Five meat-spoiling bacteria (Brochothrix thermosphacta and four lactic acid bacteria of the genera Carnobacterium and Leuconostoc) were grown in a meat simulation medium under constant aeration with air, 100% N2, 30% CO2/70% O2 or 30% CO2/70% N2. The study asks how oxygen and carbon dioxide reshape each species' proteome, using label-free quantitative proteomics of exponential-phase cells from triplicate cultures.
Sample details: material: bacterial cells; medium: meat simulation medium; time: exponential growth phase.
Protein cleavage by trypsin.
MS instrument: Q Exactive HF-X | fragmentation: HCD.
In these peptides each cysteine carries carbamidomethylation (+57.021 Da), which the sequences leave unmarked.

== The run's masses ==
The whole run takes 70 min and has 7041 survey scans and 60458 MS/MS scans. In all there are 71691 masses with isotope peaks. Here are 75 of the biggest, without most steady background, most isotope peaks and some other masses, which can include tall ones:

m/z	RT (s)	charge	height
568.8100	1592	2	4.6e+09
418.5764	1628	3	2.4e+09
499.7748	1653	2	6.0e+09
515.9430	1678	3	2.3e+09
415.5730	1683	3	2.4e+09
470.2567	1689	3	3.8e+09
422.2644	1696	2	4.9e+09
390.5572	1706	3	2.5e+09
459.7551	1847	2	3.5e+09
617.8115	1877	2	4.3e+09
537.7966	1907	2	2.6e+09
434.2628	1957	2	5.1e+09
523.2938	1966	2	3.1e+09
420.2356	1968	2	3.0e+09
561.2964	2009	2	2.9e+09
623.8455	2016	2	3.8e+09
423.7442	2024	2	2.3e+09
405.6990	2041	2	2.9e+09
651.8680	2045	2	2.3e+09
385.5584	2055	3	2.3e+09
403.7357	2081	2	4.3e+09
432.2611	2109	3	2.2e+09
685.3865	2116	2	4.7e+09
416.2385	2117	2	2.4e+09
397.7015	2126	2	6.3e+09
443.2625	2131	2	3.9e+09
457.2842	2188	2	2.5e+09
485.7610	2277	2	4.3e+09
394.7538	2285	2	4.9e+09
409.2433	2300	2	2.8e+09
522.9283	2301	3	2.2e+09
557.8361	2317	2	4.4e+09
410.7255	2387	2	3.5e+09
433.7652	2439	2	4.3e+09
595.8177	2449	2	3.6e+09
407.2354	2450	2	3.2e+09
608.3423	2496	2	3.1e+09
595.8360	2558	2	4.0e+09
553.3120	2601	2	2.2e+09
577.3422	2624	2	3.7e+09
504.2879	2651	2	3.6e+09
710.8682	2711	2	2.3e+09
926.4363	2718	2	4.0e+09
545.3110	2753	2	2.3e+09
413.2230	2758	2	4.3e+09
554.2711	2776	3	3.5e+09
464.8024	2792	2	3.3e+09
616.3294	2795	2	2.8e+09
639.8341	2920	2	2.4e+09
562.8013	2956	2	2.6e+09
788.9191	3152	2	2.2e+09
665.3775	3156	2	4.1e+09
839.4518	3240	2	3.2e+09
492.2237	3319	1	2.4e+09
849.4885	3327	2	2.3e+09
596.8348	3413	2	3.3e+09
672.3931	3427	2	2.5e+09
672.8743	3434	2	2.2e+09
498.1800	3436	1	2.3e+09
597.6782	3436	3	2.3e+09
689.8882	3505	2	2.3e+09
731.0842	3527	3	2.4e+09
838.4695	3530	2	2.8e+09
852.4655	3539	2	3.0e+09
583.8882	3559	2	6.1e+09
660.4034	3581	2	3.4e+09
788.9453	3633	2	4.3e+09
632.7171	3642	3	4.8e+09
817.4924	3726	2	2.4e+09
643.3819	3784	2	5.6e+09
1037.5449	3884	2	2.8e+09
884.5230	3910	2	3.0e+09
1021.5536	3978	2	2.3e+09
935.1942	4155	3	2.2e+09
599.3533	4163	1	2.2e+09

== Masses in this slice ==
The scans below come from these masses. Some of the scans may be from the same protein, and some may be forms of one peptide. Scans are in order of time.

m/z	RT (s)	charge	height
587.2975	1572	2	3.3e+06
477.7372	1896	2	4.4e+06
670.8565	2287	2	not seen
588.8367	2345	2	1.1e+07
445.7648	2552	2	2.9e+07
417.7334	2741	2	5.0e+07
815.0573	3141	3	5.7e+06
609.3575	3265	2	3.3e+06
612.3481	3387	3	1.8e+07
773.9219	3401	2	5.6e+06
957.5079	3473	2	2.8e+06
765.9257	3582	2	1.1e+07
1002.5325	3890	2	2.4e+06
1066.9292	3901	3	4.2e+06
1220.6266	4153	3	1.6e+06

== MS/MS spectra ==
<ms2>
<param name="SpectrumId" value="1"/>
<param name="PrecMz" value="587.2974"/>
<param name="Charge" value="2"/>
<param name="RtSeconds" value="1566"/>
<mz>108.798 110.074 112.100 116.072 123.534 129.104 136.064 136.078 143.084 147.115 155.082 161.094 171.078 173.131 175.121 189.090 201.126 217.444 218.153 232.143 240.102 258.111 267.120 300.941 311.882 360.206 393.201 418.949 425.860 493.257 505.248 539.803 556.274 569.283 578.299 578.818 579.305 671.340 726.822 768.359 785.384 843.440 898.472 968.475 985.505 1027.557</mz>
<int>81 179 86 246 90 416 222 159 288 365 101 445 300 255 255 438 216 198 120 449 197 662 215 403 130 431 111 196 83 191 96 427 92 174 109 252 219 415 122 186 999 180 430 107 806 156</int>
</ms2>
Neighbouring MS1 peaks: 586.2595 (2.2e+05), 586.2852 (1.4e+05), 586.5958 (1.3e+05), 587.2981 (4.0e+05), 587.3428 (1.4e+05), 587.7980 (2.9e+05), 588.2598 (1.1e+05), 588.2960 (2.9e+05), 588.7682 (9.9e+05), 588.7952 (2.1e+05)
Top candidate: unknown

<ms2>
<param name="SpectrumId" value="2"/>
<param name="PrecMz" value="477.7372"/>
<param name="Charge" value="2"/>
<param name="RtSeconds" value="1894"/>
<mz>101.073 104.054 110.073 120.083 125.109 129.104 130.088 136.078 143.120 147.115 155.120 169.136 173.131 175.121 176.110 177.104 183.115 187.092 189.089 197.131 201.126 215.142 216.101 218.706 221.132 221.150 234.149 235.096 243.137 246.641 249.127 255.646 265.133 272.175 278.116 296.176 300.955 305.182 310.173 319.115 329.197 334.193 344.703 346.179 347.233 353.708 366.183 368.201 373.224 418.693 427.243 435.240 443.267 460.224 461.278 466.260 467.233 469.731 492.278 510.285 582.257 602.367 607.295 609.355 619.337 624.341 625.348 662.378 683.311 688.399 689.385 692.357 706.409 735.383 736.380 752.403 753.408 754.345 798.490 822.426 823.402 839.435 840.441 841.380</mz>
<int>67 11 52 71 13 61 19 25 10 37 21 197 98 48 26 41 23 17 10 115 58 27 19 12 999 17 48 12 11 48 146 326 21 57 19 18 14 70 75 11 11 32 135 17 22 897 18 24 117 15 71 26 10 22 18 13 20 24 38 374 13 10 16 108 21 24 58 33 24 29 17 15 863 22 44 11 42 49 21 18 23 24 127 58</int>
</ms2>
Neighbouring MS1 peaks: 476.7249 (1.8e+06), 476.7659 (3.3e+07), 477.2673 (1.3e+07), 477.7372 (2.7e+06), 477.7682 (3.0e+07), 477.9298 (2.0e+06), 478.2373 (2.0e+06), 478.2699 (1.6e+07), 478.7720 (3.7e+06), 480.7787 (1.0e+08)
Top candidate: LSATDYER
Confidence: 90%
Competing matches: none
Protein: Cell wall protein (CNY62_07705, A0A1D2LPM3)
Annotation:
173.131: a(2)
201.126: b(2)
841.380: y(7)
754.345: y(6)
175.121: y(1)
136.078: imm. Y
683.311: y(5)
183.115: b(2)-H2O
467.233: y(3)
582.257: y(4)
Apparently also in the isolation window: LSQYNISK/2 at m/z 476.77, with y(1) 147.115, y(2) 234.149, y(3) 347.233, y(4) 461.278, y(5) 624.341, y(6) 752.403, y(7) 839.435

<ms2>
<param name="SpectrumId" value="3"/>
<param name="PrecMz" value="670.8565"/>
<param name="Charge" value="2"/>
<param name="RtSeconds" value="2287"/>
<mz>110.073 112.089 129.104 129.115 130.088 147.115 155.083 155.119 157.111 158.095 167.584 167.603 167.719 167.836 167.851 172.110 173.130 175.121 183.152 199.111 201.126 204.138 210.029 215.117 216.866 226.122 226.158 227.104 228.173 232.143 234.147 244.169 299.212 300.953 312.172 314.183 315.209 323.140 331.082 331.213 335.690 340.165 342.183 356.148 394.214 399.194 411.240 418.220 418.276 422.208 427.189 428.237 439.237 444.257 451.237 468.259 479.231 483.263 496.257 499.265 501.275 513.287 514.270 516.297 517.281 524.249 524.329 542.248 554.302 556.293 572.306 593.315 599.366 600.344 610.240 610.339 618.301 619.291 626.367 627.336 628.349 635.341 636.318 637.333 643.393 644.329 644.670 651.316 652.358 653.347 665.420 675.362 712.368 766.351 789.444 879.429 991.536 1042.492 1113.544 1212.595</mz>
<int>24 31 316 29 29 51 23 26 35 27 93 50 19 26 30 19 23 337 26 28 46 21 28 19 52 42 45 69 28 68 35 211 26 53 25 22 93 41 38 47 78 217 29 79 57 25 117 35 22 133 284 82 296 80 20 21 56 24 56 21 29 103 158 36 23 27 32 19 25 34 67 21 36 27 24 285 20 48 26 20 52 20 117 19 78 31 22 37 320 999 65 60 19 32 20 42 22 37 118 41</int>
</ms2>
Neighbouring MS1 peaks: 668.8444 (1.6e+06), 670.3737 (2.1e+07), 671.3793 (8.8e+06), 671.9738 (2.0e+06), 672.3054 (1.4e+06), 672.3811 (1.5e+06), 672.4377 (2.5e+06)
Top candidate: KVAYIDSGSWSK
Confidence: 90%
Competing matches: none
Protein: Phosphoserine aminotransferase (serC, A0A1D2KSX2)
Annotation:
129.104: y(1)-H2O
1113.544: y(10)
444.257: b(4)-H2O
147.115: y(1)
879.429: y(8)
1212.595: y(11)
1042.492: y(9)
651.316: y(6)
234.147: y(2)
766.351: y(7)
130.088: y(1)-NH3
228.173: b(2)
299.212: b(3)

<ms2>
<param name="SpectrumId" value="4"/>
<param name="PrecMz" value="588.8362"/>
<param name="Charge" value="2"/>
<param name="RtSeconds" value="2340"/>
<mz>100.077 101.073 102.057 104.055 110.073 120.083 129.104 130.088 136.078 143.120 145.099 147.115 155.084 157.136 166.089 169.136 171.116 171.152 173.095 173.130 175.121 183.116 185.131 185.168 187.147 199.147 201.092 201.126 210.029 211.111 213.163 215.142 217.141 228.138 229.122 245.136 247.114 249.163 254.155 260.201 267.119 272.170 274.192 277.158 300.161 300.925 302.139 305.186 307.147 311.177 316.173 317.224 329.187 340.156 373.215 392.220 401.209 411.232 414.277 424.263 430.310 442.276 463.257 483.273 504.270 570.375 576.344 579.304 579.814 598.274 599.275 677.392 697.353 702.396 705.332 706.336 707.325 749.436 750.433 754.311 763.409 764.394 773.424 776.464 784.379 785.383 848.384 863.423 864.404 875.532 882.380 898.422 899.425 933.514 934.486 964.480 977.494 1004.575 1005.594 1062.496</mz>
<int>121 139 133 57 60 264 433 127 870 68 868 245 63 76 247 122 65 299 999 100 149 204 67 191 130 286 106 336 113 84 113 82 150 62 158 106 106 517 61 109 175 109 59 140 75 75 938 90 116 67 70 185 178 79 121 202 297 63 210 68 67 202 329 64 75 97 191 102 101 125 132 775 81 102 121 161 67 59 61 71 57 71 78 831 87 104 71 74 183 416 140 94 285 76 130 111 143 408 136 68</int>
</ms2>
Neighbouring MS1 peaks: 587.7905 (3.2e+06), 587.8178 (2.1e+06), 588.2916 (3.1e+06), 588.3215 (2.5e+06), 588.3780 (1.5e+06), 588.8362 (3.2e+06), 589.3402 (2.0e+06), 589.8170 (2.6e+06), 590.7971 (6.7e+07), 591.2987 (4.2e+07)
Top candidate: TAEVVTIASSAK
Confidence: 99%
Competing matches: none
Protein: Phosphoserine aminotransferase (serC, A0A1D2KSX2)
Annotation:
173.095: b(2)
302.139: b(3)
145.099: a(2)
776.464: y(8)
677.392: y(7)
129.104: y(1)-H2O
875.532: y(9)
1004.575: y(10)
201.126: y(2)-NH3
463.257: y(5)
401.209: b(4)
147.115: y(1)
392.220: y(4)
576.344: y(6)
102.057: imm. E
130.088: y(1)-NH3
373.215: a(4)
305.186: y(3)
300.161: int AEV
155.084: b(2)-H2O

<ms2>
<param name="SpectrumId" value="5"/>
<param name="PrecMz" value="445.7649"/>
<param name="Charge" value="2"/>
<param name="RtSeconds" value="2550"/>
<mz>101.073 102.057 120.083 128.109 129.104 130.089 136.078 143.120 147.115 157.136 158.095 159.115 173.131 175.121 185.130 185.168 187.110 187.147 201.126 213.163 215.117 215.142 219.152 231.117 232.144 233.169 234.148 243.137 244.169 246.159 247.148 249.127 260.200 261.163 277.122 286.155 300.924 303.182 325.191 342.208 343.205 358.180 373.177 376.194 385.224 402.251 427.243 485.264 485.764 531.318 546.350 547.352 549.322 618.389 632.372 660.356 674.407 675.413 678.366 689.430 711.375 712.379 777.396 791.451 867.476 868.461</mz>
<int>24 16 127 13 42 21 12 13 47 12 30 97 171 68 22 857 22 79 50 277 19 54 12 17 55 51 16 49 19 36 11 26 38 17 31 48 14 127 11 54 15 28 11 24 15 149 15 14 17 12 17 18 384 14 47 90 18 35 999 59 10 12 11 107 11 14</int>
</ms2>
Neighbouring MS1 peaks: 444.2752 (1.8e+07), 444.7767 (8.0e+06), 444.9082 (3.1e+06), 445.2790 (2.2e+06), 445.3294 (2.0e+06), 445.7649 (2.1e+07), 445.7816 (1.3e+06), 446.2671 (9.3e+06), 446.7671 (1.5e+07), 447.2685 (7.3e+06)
Top candidate: VIEFVAGR
Confidence: 99%
Competing matches: none
Protein: Holo-[acyl-carrier-protein] synthase (acpS, A0A1D2KMV0)
Annotation:
678.366: y(6)
185.168: a(2)
549.322: y(5)
213.163: b(2)
402.251: y(4)
120.083: imm. F
303.182: y(3)
791.451: y(7)
660.356: y(6)-H2O
175.121: y(1)
232.144: y(2)
215.142: int IE-CO
342.208: b(3)
243.137: int IE
286.155: y(3)-NH3
277.122: int EF
158.095: y(1)-NH3
358.180: int EFV-H2O
249.127: int EF-CO
376.194: int EFV
215.117: y(2)-NH3
102.057: imm. E
385.224: y(4)-NH3
219.152: int FV-CO
247.148: int FV

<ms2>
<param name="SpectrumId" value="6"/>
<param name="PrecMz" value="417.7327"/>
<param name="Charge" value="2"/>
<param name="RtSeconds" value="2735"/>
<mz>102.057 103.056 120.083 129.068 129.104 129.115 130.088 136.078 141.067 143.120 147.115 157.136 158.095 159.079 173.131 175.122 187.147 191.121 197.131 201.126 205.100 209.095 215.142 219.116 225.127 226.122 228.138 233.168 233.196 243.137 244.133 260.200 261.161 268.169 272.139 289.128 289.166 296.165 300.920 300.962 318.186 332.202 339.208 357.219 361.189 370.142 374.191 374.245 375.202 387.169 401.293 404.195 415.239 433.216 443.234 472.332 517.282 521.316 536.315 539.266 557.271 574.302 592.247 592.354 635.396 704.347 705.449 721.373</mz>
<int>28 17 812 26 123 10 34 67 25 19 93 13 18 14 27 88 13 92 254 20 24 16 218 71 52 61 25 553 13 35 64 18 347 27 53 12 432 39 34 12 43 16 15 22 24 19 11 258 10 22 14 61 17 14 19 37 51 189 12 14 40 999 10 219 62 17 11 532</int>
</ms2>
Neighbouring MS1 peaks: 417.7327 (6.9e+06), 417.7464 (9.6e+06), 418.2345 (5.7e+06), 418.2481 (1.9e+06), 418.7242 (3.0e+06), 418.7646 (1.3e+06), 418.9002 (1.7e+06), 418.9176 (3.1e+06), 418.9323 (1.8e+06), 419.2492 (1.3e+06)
Top candidate: IFGLDNR
Confidence: 99%
Competing matches: none
Protein: 3'-5' exoribonuclease YhaM (yhaM, A0A1D2JT56)
Annotation:
574.302: y(5)
120.083: imm. F
233.168: a(2)
721.373: y(6)
289.166: y(2)
261.161: b(2)
175.122: y(1)
404.195: y(3)
272.139: y(2)-NH3
517.282: y(4)
318.186: b(3)
557.271: y(5)-NH3
205.100: int FG
361.189: y(6)++
387.169: y(3)-NH3
158.095: y(1)-NH3
704.347: y(6)-NH3
433.216: int FGLD
129.115: imm. R

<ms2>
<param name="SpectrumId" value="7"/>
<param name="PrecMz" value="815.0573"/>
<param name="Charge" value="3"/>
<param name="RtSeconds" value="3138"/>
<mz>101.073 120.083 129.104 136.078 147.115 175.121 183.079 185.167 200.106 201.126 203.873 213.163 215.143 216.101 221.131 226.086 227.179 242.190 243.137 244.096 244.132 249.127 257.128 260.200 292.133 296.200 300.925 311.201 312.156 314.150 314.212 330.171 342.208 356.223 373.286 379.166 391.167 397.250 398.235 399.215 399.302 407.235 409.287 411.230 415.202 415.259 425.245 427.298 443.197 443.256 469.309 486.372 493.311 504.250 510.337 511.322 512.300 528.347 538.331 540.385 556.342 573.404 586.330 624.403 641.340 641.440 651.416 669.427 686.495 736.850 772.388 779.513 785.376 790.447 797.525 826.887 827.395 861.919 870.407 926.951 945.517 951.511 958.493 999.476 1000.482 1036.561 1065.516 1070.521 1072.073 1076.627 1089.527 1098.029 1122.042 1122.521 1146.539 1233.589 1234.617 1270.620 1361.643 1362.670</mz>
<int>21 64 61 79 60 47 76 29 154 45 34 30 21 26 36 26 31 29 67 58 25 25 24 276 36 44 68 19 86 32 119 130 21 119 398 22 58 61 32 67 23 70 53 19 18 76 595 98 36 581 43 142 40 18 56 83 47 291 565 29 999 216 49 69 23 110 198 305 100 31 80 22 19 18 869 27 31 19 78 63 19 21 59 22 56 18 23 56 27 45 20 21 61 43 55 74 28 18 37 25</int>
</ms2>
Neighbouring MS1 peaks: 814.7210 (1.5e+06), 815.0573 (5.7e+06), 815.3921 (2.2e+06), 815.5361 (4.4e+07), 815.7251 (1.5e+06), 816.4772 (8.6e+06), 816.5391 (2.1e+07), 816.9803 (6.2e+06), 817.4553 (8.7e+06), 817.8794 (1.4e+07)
Top candidate: AQNEFLSYQQSGMSVMELSHR picked at isotope +1
Confidence: 90%
Competing matches: none
Protein: Phosphoserine aminotransferase (serC, A0A1D2KSX2)
Annotation:
200.106: b(2)
772.388: y(6)
136.078: imm. Y
870.407: y(15)++
183.079: b(2)-NH3
1233.589: y(11)
399.215: y(3)
120.083: imm. F
926.951: y(16)++
1122.042: y(19)++
958.493: y(8)
1000.482: y(17)++
1146.539: y(10)
175.121: y(1)
512.300: y(4)
1361.643: y(12)
443.197: b(4)
314.150: b(3)
827.395: y(14)++ 13C
736.850: y(13)-NH3++
826.887: y(14)++
641.340: y(5)
101.073: imm. Q
1089.527: y(9)
415.202: a(4)

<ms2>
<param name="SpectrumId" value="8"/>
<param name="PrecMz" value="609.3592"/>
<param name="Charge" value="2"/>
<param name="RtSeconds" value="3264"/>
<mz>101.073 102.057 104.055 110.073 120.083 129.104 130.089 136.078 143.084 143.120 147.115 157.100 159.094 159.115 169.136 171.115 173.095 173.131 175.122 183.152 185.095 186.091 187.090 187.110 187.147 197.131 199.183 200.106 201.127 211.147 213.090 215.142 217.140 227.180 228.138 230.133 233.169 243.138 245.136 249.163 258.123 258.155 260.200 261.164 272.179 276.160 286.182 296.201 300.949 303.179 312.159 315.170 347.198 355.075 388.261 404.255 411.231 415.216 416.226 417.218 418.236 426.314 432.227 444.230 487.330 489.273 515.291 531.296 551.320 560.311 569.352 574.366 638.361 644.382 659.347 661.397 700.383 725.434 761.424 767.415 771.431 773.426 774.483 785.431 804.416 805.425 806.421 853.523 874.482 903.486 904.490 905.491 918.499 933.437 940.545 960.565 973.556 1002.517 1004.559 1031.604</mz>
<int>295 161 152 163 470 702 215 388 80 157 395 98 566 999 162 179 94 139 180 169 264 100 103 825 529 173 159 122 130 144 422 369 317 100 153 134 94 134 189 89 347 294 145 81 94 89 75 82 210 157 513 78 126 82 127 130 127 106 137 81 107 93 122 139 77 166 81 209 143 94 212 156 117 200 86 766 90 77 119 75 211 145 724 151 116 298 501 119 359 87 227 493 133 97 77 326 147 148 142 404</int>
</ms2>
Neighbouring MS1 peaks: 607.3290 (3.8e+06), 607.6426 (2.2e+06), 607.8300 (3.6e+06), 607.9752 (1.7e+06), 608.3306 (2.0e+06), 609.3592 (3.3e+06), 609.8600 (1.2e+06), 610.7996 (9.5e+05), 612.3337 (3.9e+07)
Top candidate: SVAWLSSVQLK
Confidence: 99%
Competing matches: none
Protein: Cell wall protein (CNY62_07705, A0A1D2LPM3)
Annotation:
159.115: a(2)
187.110: b(2)
661.397: y(6)
774.483: y(7)
129.104: y(1)-H2O
159.094: imm. W
1031.604: y(9)
147.115: y(1)
960.565: y(8)
101.073: imm. Q
130.089: y(1)-NH3
574.366: y(5)
260.200: y(2)
444.230: b(4)
388.261: y(3)
315.170: int SVQ
487.330: y(4)

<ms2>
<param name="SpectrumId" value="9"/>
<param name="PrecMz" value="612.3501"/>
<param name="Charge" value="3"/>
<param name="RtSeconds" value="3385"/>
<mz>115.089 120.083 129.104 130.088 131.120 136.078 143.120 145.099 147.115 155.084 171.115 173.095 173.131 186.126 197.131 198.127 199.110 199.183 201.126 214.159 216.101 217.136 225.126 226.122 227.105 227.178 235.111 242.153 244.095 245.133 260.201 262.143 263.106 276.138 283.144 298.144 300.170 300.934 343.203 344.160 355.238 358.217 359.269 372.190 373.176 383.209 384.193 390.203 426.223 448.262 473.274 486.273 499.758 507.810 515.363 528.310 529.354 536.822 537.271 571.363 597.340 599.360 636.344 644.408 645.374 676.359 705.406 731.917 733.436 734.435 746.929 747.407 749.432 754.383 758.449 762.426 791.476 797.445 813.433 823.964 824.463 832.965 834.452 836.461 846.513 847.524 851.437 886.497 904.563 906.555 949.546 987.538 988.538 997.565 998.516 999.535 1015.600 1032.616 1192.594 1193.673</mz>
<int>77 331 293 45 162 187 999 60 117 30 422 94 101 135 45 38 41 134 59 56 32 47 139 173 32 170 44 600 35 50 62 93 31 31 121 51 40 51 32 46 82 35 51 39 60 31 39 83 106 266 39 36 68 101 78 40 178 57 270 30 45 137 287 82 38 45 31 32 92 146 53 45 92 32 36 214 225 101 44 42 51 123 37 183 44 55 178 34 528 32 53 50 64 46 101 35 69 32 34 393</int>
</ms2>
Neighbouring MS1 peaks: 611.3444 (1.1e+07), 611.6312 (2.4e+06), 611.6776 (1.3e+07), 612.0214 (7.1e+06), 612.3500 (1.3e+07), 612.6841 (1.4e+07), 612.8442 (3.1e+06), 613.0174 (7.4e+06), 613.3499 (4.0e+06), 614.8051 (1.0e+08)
Top candidate: GIATNGKPFLSIVFQDK
Confidence: 99%
Competing matches: none
Protein: 3'-5' exoribonuclease YhaM (yhaM, A0A1D2JT56)
Annotation:
143.120: a(2)
242.153: b(3)
171.115: b(2)
1193.673: y(10)
120.083: imm. F
129.104: y(1)-H2O
636.344: y(5)
537.271: y(4)
836.461: y(7)
186.126: int GK
832.965: y(15)++
147.115: y(1)
173.131: int LS-CO
797.445: y(14)++
173.095: int AT
262.143: y(2)
749.432: y(6)
390.203: y(3)
145.099: int AT-CO
373.176: y(3)-NH3
201.126: int LS
214.159: a(3)
949.546: y(8)
824.463: y(15)-H2O++ 13C
245.133: int PF
217.136: int PF-CO
344.160: int ATNG
130.088: y(1)-NH3
597.340: y(10)++
823.964: y(15)-H2O++
300.170: int NGK
372.190: y(3)-H2O
244.095: int QD
358.217: int PFL
886.497: b(9)
343.203: b(4)
216.101: int TN
276.138: int FQ
155.084: int AT-H2O
Apparently also in the isolation window: RLDTIYPQITAIPGFK/3 at m/z 611.69, with y(4) 448.262, b(4) 486.273, b(5) 599.360, y(7) 733.436, b(6) 762.426, b(8) 987.538

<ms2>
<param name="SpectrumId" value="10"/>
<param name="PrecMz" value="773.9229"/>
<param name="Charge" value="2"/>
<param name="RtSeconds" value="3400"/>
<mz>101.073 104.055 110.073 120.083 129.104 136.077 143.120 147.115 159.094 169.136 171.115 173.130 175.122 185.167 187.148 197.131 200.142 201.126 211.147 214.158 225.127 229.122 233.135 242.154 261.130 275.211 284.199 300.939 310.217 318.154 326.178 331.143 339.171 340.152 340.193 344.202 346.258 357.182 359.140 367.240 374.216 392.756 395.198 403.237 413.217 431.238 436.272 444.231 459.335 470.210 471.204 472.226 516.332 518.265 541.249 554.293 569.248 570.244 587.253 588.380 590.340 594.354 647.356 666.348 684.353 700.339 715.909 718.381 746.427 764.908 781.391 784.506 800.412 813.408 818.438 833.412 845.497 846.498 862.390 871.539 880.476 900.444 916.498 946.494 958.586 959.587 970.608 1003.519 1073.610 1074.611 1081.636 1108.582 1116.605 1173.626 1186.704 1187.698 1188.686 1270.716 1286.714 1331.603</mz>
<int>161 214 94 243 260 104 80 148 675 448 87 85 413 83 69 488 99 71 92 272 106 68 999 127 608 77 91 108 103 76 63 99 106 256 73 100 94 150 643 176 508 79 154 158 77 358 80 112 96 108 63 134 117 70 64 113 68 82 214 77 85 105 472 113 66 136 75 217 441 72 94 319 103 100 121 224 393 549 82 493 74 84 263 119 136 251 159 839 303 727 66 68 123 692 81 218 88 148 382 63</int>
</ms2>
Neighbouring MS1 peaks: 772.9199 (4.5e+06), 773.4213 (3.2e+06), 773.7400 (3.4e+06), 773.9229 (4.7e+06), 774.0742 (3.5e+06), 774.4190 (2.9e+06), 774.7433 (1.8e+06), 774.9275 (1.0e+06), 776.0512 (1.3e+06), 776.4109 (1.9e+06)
Top candidate: M[+15.9949]IIGIGIDTVDLDR
Confidence: 99%
Competing matches: none
Protein: Holo-[acyl-carrier-protein] synthase (acpS, A0A1D2KMV0)
Annotation:
233.135: a(2)
1003.519: y(9)
1173.626: y(11)
261.130: b(2)
374.216: b(3)
197.131: b(2)-CH4SO
175.122: y(1)
1286.714: y(12)
431.238: b(4)
833.412: y(7)
718.381: y(6)
104.055: imm. M
367.240: b(4)-CH4SO
403.237: y(3)
1116.605: y(10)
946.494: y(8)
310.217: b(3)-CH4SO
284.199: int IIG
518.265: y(4)

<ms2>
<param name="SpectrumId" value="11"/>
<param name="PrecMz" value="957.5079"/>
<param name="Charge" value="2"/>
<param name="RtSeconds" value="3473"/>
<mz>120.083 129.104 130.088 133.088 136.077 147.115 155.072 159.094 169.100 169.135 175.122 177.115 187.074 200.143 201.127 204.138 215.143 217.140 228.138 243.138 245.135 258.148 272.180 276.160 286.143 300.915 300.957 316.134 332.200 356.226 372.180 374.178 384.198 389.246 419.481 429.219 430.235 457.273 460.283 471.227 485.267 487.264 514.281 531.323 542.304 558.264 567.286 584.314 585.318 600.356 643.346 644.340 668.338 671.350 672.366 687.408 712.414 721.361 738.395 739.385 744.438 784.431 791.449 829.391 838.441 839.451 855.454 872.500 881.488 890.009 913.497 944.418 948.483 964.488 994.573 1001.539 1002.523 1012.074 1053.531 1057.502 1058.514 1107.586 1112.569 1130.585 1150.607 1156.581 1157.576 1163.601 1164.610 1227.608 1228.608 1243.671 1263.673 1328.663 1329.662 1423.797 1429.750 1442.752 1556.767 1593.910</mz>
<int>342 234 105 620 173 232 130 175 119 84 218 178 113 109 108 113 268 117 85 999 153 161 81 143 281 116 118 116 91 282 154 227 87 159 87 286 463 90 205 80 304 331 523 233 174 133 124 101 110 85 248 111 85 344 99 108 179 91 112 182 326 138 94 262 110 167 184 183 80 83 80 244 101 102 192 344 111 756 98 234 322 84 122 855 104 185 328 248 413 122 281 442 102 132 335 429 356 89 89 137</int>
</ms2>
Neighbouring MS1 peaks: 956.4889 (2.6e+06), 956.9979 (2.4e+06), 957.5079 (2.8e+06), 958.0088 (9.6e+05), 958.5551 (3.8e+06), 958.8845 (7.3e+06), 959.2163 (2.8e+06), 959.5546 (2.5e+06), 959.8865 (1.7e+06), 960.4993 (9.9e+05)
Top candidate: LELEWIEEQGGVAAIEK
Confidence: 99%
Competing matches: none
Protein: Phosphoserine aminotransferase (serC, A0A1D2KSX2)
Annotation:
243.138: b(2)
1130.585: y(11)
1243.671: y(12)
1429.750: y(13)
1001.539: y(10)
671.350: b(5)
744.438: y(8)
485.267: b(4)
429.219: int LEW
356.226: b(3)
215.143: a(2)
129.104: y(1)-H2O
531.323: y(5)
147.115: y(1)
460.283: y(4)
872.500: y(9)
159.094: imm. W
542.304: int LEWI
258.148: y(2)-H2O
389.246: y(3)
372.180: int ELE
276.160: y(2)
784.431: b(6)
558.264: int ELEW
1227.608: b(10)
1112.569: y(11)-H2O
687.408: y(7)
130.088: y(1)-NH3
457.273: a(4)
228.138: int GVA

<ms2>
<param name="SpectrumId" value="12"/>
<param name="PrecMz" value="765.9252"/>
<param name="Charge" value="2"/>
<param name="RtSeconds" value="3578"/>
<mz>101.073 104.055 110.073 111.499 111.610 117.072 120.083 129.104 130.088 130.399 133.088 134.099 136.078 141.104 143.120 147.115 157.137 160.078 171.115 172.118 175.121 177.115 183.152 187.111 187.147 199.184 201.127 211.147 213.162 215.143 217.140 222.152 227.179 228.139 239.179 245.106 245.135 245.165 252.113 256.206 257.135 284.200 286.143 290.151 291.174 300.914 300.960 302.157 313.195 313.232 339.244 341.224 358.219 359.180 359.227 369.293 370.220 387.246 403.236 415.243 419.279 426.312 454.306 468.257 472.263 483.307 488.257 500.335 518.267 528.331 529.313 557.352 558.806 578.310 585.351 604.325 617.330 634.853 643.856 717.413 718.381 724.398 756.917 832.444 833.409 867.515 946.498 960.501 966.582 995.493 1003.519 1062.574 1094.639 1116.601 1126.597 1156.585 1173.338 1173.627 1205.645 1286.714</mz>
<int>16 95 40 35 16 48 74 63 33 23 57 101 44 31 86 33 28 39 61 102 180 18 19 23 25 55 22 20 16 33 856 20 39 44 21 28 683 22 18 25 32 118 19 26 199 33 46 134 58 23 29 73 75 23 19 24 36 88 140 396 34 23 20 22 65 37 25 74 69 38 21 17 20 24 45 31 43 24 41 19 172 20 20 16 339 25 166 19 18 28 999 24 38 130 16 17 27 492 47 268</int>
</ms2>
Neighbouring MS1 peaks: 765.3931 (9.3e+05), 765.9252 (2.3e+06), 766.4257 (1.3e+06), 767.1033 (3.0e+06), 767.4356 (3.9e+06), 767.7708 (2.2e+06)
Against scan 10, this peptide measures about 16.00 Da lighter. Recurring here: scan 10's y(4), y(6), y(7), y(8), y(9), y(10), y(11) and y(12). Shifted by that mass: that scan's b(2) to 245.135, b(3) to 358.219, b(4) to 415.243.
Top candidate: MIIGIGIDTVDLDR
Confidence: 99%
Competing matches: none
Protein: Holo-[acyl-carrier-protein] synthase (acpS, A0A1D2KMV0)
Annotation:
1003.519: y(9)
217.140: a(2)
245.135: b(2)
1173.627: y(11)
415.243: b(4)
833.409: y(7)
1286.714: y(12)
175.121: y(1)
718.381: y(6)
946.498: y(8)
403.236: y(3)
1116.601: y(10)
284.200: int IIG
104.055: imm. M
387.246: a(4)
143.120: int IG-CO
358.219: b(3)
500.335: a(5)
341.224: int IGIG
518.267: y(4)
171.115: int IG
199.184: int II-CO
585.351: b(6)
228.139: int GIG
617.330: y(5)
643.856: y(12)++
227.179: int II
528.331: b(5)
290.151: y(2)
634.853: y(12)-H2O++
578.310: y(11)-H2O++
201.127: int TV
558.806: y(10)++
756.917: precursor-H2O++
286.143: int GID
557.352: a(6)

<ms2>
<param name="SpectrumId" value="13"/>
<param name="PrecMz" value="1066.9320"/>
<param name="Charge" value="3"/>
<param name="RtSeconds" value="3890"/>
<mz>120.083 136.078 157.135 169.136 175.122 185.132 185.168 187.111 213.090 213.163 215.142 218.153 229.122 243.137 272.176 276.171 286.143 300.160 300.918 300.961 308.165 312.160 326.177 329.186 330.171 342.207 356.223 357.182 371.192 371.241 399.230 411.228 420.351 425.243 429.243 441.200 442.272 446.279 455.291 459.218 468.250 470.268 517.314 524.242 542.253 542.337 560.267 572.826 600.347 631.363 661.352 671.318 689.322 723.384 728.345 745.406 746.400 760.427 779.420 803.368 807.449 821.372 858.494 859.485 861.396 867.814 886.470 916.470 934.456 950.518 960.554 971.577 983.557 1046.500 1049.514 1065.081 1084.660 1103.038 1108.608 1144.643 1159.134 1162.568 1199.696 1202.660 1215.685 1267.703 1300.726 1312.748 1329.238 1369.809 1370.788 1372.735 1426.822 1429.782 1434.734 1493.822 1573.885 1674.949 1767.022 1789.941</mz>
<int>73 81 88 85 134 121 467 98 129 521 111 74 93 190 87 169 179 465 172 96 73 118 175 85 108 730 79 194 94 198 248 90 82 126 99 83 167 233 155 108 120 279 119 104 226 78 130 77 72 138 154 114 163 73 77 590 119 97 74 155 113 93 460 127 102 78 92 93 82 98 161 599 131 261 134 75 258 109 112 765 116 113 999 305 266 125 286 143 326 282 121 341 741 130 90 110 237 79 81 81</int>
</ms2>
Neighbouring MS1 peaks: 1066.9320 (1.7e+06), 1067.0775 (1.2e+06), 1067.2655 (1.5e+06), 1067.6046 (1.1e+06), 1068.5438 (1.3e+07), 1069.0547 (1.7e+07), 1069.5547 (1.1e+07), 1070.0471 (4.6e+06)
Top candidate: VIELSGPVSTSYTVTGNLLGHISIVSNEIAK
Confidence: 90%
Competing matches: none
Protein: 3'-5' exoribonuclease YhaM (yhaM, A0A1D2JT56)
Annotation:
342.207: b(3)
213.163: b(2)
185.168: a(2)
1372.735: y(27)++
1329.238: y(26)++
1202.660: y(23)++
1300.726: y(25)++
357.182: int NEI
442.272: y(4)-H2O
960.554: y(9)
455.291: b(4)
661.352: y(6)
983.557: b(10)
1267.703: y(12)
312.160: int ELS-H2O
1159.134: y(22)++
1108.608: y(21)++
1493.822: y(29)++
330.171: int ELS
760.427: y(7)
1434.734: b(28)++
136.078: imm. Y
356.223: int IEL
1065.081: y(20)++
218.153: y(2)

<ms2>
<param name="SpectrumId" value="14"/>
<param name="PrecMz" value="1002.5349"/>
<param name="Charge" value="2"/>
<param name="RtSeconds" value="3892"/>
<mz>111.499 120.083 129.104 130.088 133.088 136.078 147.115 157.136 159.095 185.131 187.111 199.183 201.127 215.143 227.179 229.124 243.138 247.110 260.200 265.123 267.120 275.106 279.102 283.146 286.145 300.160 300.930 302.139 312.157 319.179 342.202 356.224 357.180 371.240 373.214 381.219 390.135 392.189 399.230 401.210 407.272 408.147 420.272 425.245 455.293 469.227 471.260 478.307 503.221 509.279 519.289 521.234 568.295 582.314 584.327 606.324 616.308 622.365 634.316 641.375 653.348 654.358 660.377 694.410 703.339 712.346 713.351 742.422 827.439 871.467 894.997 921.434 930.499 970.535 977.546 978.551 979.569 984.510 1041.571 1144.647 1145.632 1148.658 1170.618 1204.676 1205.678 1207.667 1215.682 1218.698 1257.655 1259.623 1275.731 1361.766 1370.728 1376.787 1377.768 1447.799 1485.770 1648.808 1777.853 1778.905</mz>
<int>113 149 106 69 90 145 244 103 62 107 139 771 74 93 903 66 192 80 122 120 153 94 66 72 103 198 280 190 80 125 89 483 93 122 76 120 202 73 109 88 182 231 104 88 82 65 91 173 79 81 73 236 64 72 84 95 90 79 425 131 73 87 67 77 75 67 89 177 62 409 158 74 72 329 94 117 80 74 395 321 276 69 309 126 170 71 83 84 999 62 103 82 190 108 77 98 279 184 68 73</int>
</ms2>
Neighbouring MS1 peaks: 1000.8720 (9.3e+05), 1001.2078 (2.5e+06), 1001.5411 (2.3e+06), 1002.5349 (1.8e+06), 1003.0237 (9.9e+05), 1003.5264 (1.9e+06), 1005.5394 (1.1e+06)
Top candidate: LLEYDISEAVETYAFIK
Confidence: 90%
Competing matches: none
Protein: 3'-5' exoribonuclease YhaM (yhaM, A0A1D2JT56)
Annotation:
1257.655: y(11)
227.179: b(2)
199.183: a(2)
356.224: b(3)
634.316: b(5)
871.467: y(7)
1041.571: y(9)
970.535: y(8)
1170.618: y(10)
1485.770: y(13)
147.115: y(1)
521.234: int LEYD
408.147: int EYD
390.135: int EYD-H2O
300.160: int EAV
243.138: int LE
1370.728: y(12)
1648.808: y(14)
407.272: y(3)
742.422: y(6)
478.307: y(4)
120.083: imm. F
136.078: imm. Y
641.375: y(5)
260.200: y(2)
265.123: int TY
129.104: y(1)-H2O
606.324: a(5)
215.143: int LE-CO
616.308: b(5)-H2O
401.210: int ISEA
247.110: int TY-H2O
201.127: int IS
392.189: int YDI
519.289: b(4)
130.088: y(1)-NH3
1777.853: y(15)
279.102: int YD

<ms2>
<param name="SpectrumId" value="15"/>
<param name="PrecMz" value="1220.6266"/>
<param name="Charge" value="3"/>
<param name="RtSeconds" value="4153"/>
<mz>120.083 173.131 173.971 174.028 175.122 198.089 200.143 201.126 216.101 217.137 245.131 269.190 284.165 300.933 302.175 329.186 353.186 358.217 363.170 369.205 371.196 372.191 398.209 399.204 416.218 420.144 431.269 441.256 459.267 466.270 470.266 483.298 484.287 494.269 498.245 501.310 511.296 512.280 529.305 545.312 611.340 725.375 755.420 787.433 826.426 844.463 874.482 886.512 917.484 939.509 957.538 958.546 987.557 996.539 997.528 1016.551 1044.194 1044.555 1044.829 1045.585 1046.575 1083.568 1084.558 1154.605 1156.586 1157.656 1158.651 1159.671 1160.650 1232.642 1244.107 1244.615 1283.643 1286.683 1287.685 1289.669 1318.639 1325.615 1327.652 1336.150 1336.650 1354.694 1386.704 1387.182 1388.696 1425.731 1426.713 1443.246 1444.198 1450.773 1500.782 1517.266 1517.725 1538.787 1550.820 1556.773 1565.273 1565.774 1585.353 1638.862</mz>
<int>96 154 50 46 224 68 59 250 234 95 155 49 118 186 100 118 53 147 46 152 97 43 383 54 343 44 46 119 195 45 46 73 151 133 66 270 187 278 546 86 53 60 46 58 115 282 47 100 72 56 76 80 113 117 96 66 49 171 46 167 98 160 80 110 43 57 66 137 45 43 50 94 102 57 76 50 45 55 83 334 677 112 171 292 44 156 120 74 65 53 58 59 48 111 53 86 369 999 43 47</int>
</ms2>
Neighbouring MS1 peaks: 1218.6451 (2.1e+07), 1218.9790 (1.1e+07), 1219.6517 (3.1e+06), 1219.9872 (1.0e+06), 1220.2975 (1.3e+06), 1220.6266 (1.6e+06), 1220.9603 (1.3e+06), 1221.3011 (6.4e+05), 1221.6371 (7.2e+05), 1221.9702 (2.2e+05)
Top candidate: SLTNIPFLTPSPTMDEEFVIAAEASGLTNLEGHR picked at isotope +2
Confidence: 99%
Competing matches: none
Protein: Phosphoserine aminotransferase (serC, A0A1D2KSX2)
Annotation:
1565.774: y(29)++ 13C
1336.650: y(13)-H2O
529.305: b(5)
398.209: b(4)-H2O
1565.273: y(29)++
416.218: b(4)
1336.150: y(25)++
512.280: b(5)-NH3
501.310: a(5)
201.126: b(2)
216.101: int TN
175.122: y(1)
459.267: int PFLT
511.296: b(5)-H2O
1083.568: y(10)
1425.731: y(14)
245.131: int PF
173.131: a(2)
369.205: y(3)
358.217: int IPF
284.165: b(3)-H2O
329.186: int LTN
996.539: y(9)
826.426: y(7)
987.557: b(9)
1354.694: y(13)
1538.787: y(15)
1154.605: y(11)
1283.643: y(12)
302.175: b(3)
886.512: b(8)
120.083: imm. F
217.137: int PF-CO
1244.615: y(23)++ 13C
1556.773: y(29)-NH3++
1327.652: y(25)-NH3++
1443.246: y(27)++
198.089: int TN-H2O
498.245: y(4)
725.375: y(6)
1500.782: b(14)
939.509: y(8)
611.340: y(5)
1244.107: y(23)++
755.420: b(7)-H2O
431.269: int FVIA
470.266: y(8)++

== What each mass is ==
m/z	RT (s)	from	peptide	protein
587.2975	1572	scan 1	unknown	-
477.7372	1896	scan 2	LSATDYER	Cell wall protein (A0A1D2LPM3)
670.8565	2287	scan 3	KVAYIDSGSWSK	serC
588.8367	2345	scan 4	TAEVVTIASSAK	serC
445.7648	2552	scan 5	VIEFVAGR	acpS
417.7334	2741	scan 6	IFGLDNR	yhaM
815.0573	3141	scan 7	AQNEFLSYQQSGMSVMELSHR picked at isotope +1	serC
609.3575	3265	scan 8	SVAWLSSVQLK	Cell wall protein (A0A1D2LPM3)
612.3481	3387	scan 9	GIATNGKPFLSIVFQDK	yhaM
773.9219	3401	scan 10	M[+15.9949]IIGIGIDTVDLDR	acpS
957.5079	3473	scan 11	LELEWIEEQGGVAAIEK	serC
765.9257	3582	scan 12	MIIGIGIDTVDLDR	acpS
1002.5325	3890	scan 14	LLEYDISEAVETYAFIK	yhaM
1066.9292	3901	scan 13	VIELSGPVSTSYTVTGNLLGHISIVSNEIAK	yhaM
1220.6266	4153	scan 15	SLTNIPFLTPSPTMDEEFVIAAEASGLTNLEGHR picked at isotope +2	serC

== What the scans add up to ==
- Scans 2 and 8: 2 peptides of Cell wall protein (CNY62_07705, A0A1D2LPM3). These scans cover residues 89-96 and 211-221 of its 498 residues.
- Scans 3, 4, 7, 11 and 15: 5 peptides of Phosphoserine aminotransferase (serC, A0A1D2KSX2). These scans cover residues 23-43, 93-104, 113-124, 248-264 and 293-326 of its 367 residues.
- Scans 5, 10 and 12: 2 peptides of Holo-[acyl-carrier-protein] synthase (acpS, A0A1D2KMV0). These scans cover residues 1-14 and 46-53 of its 117 residues.
- Scans 6, 9, 13 and 14: 4 peptides of 3'-5' exoribonuclease YhaM (yhaM, A0A1D2JT56). These scans cover residues 5-21, 26-42, 198-228 and 299-305 of its 317 residues.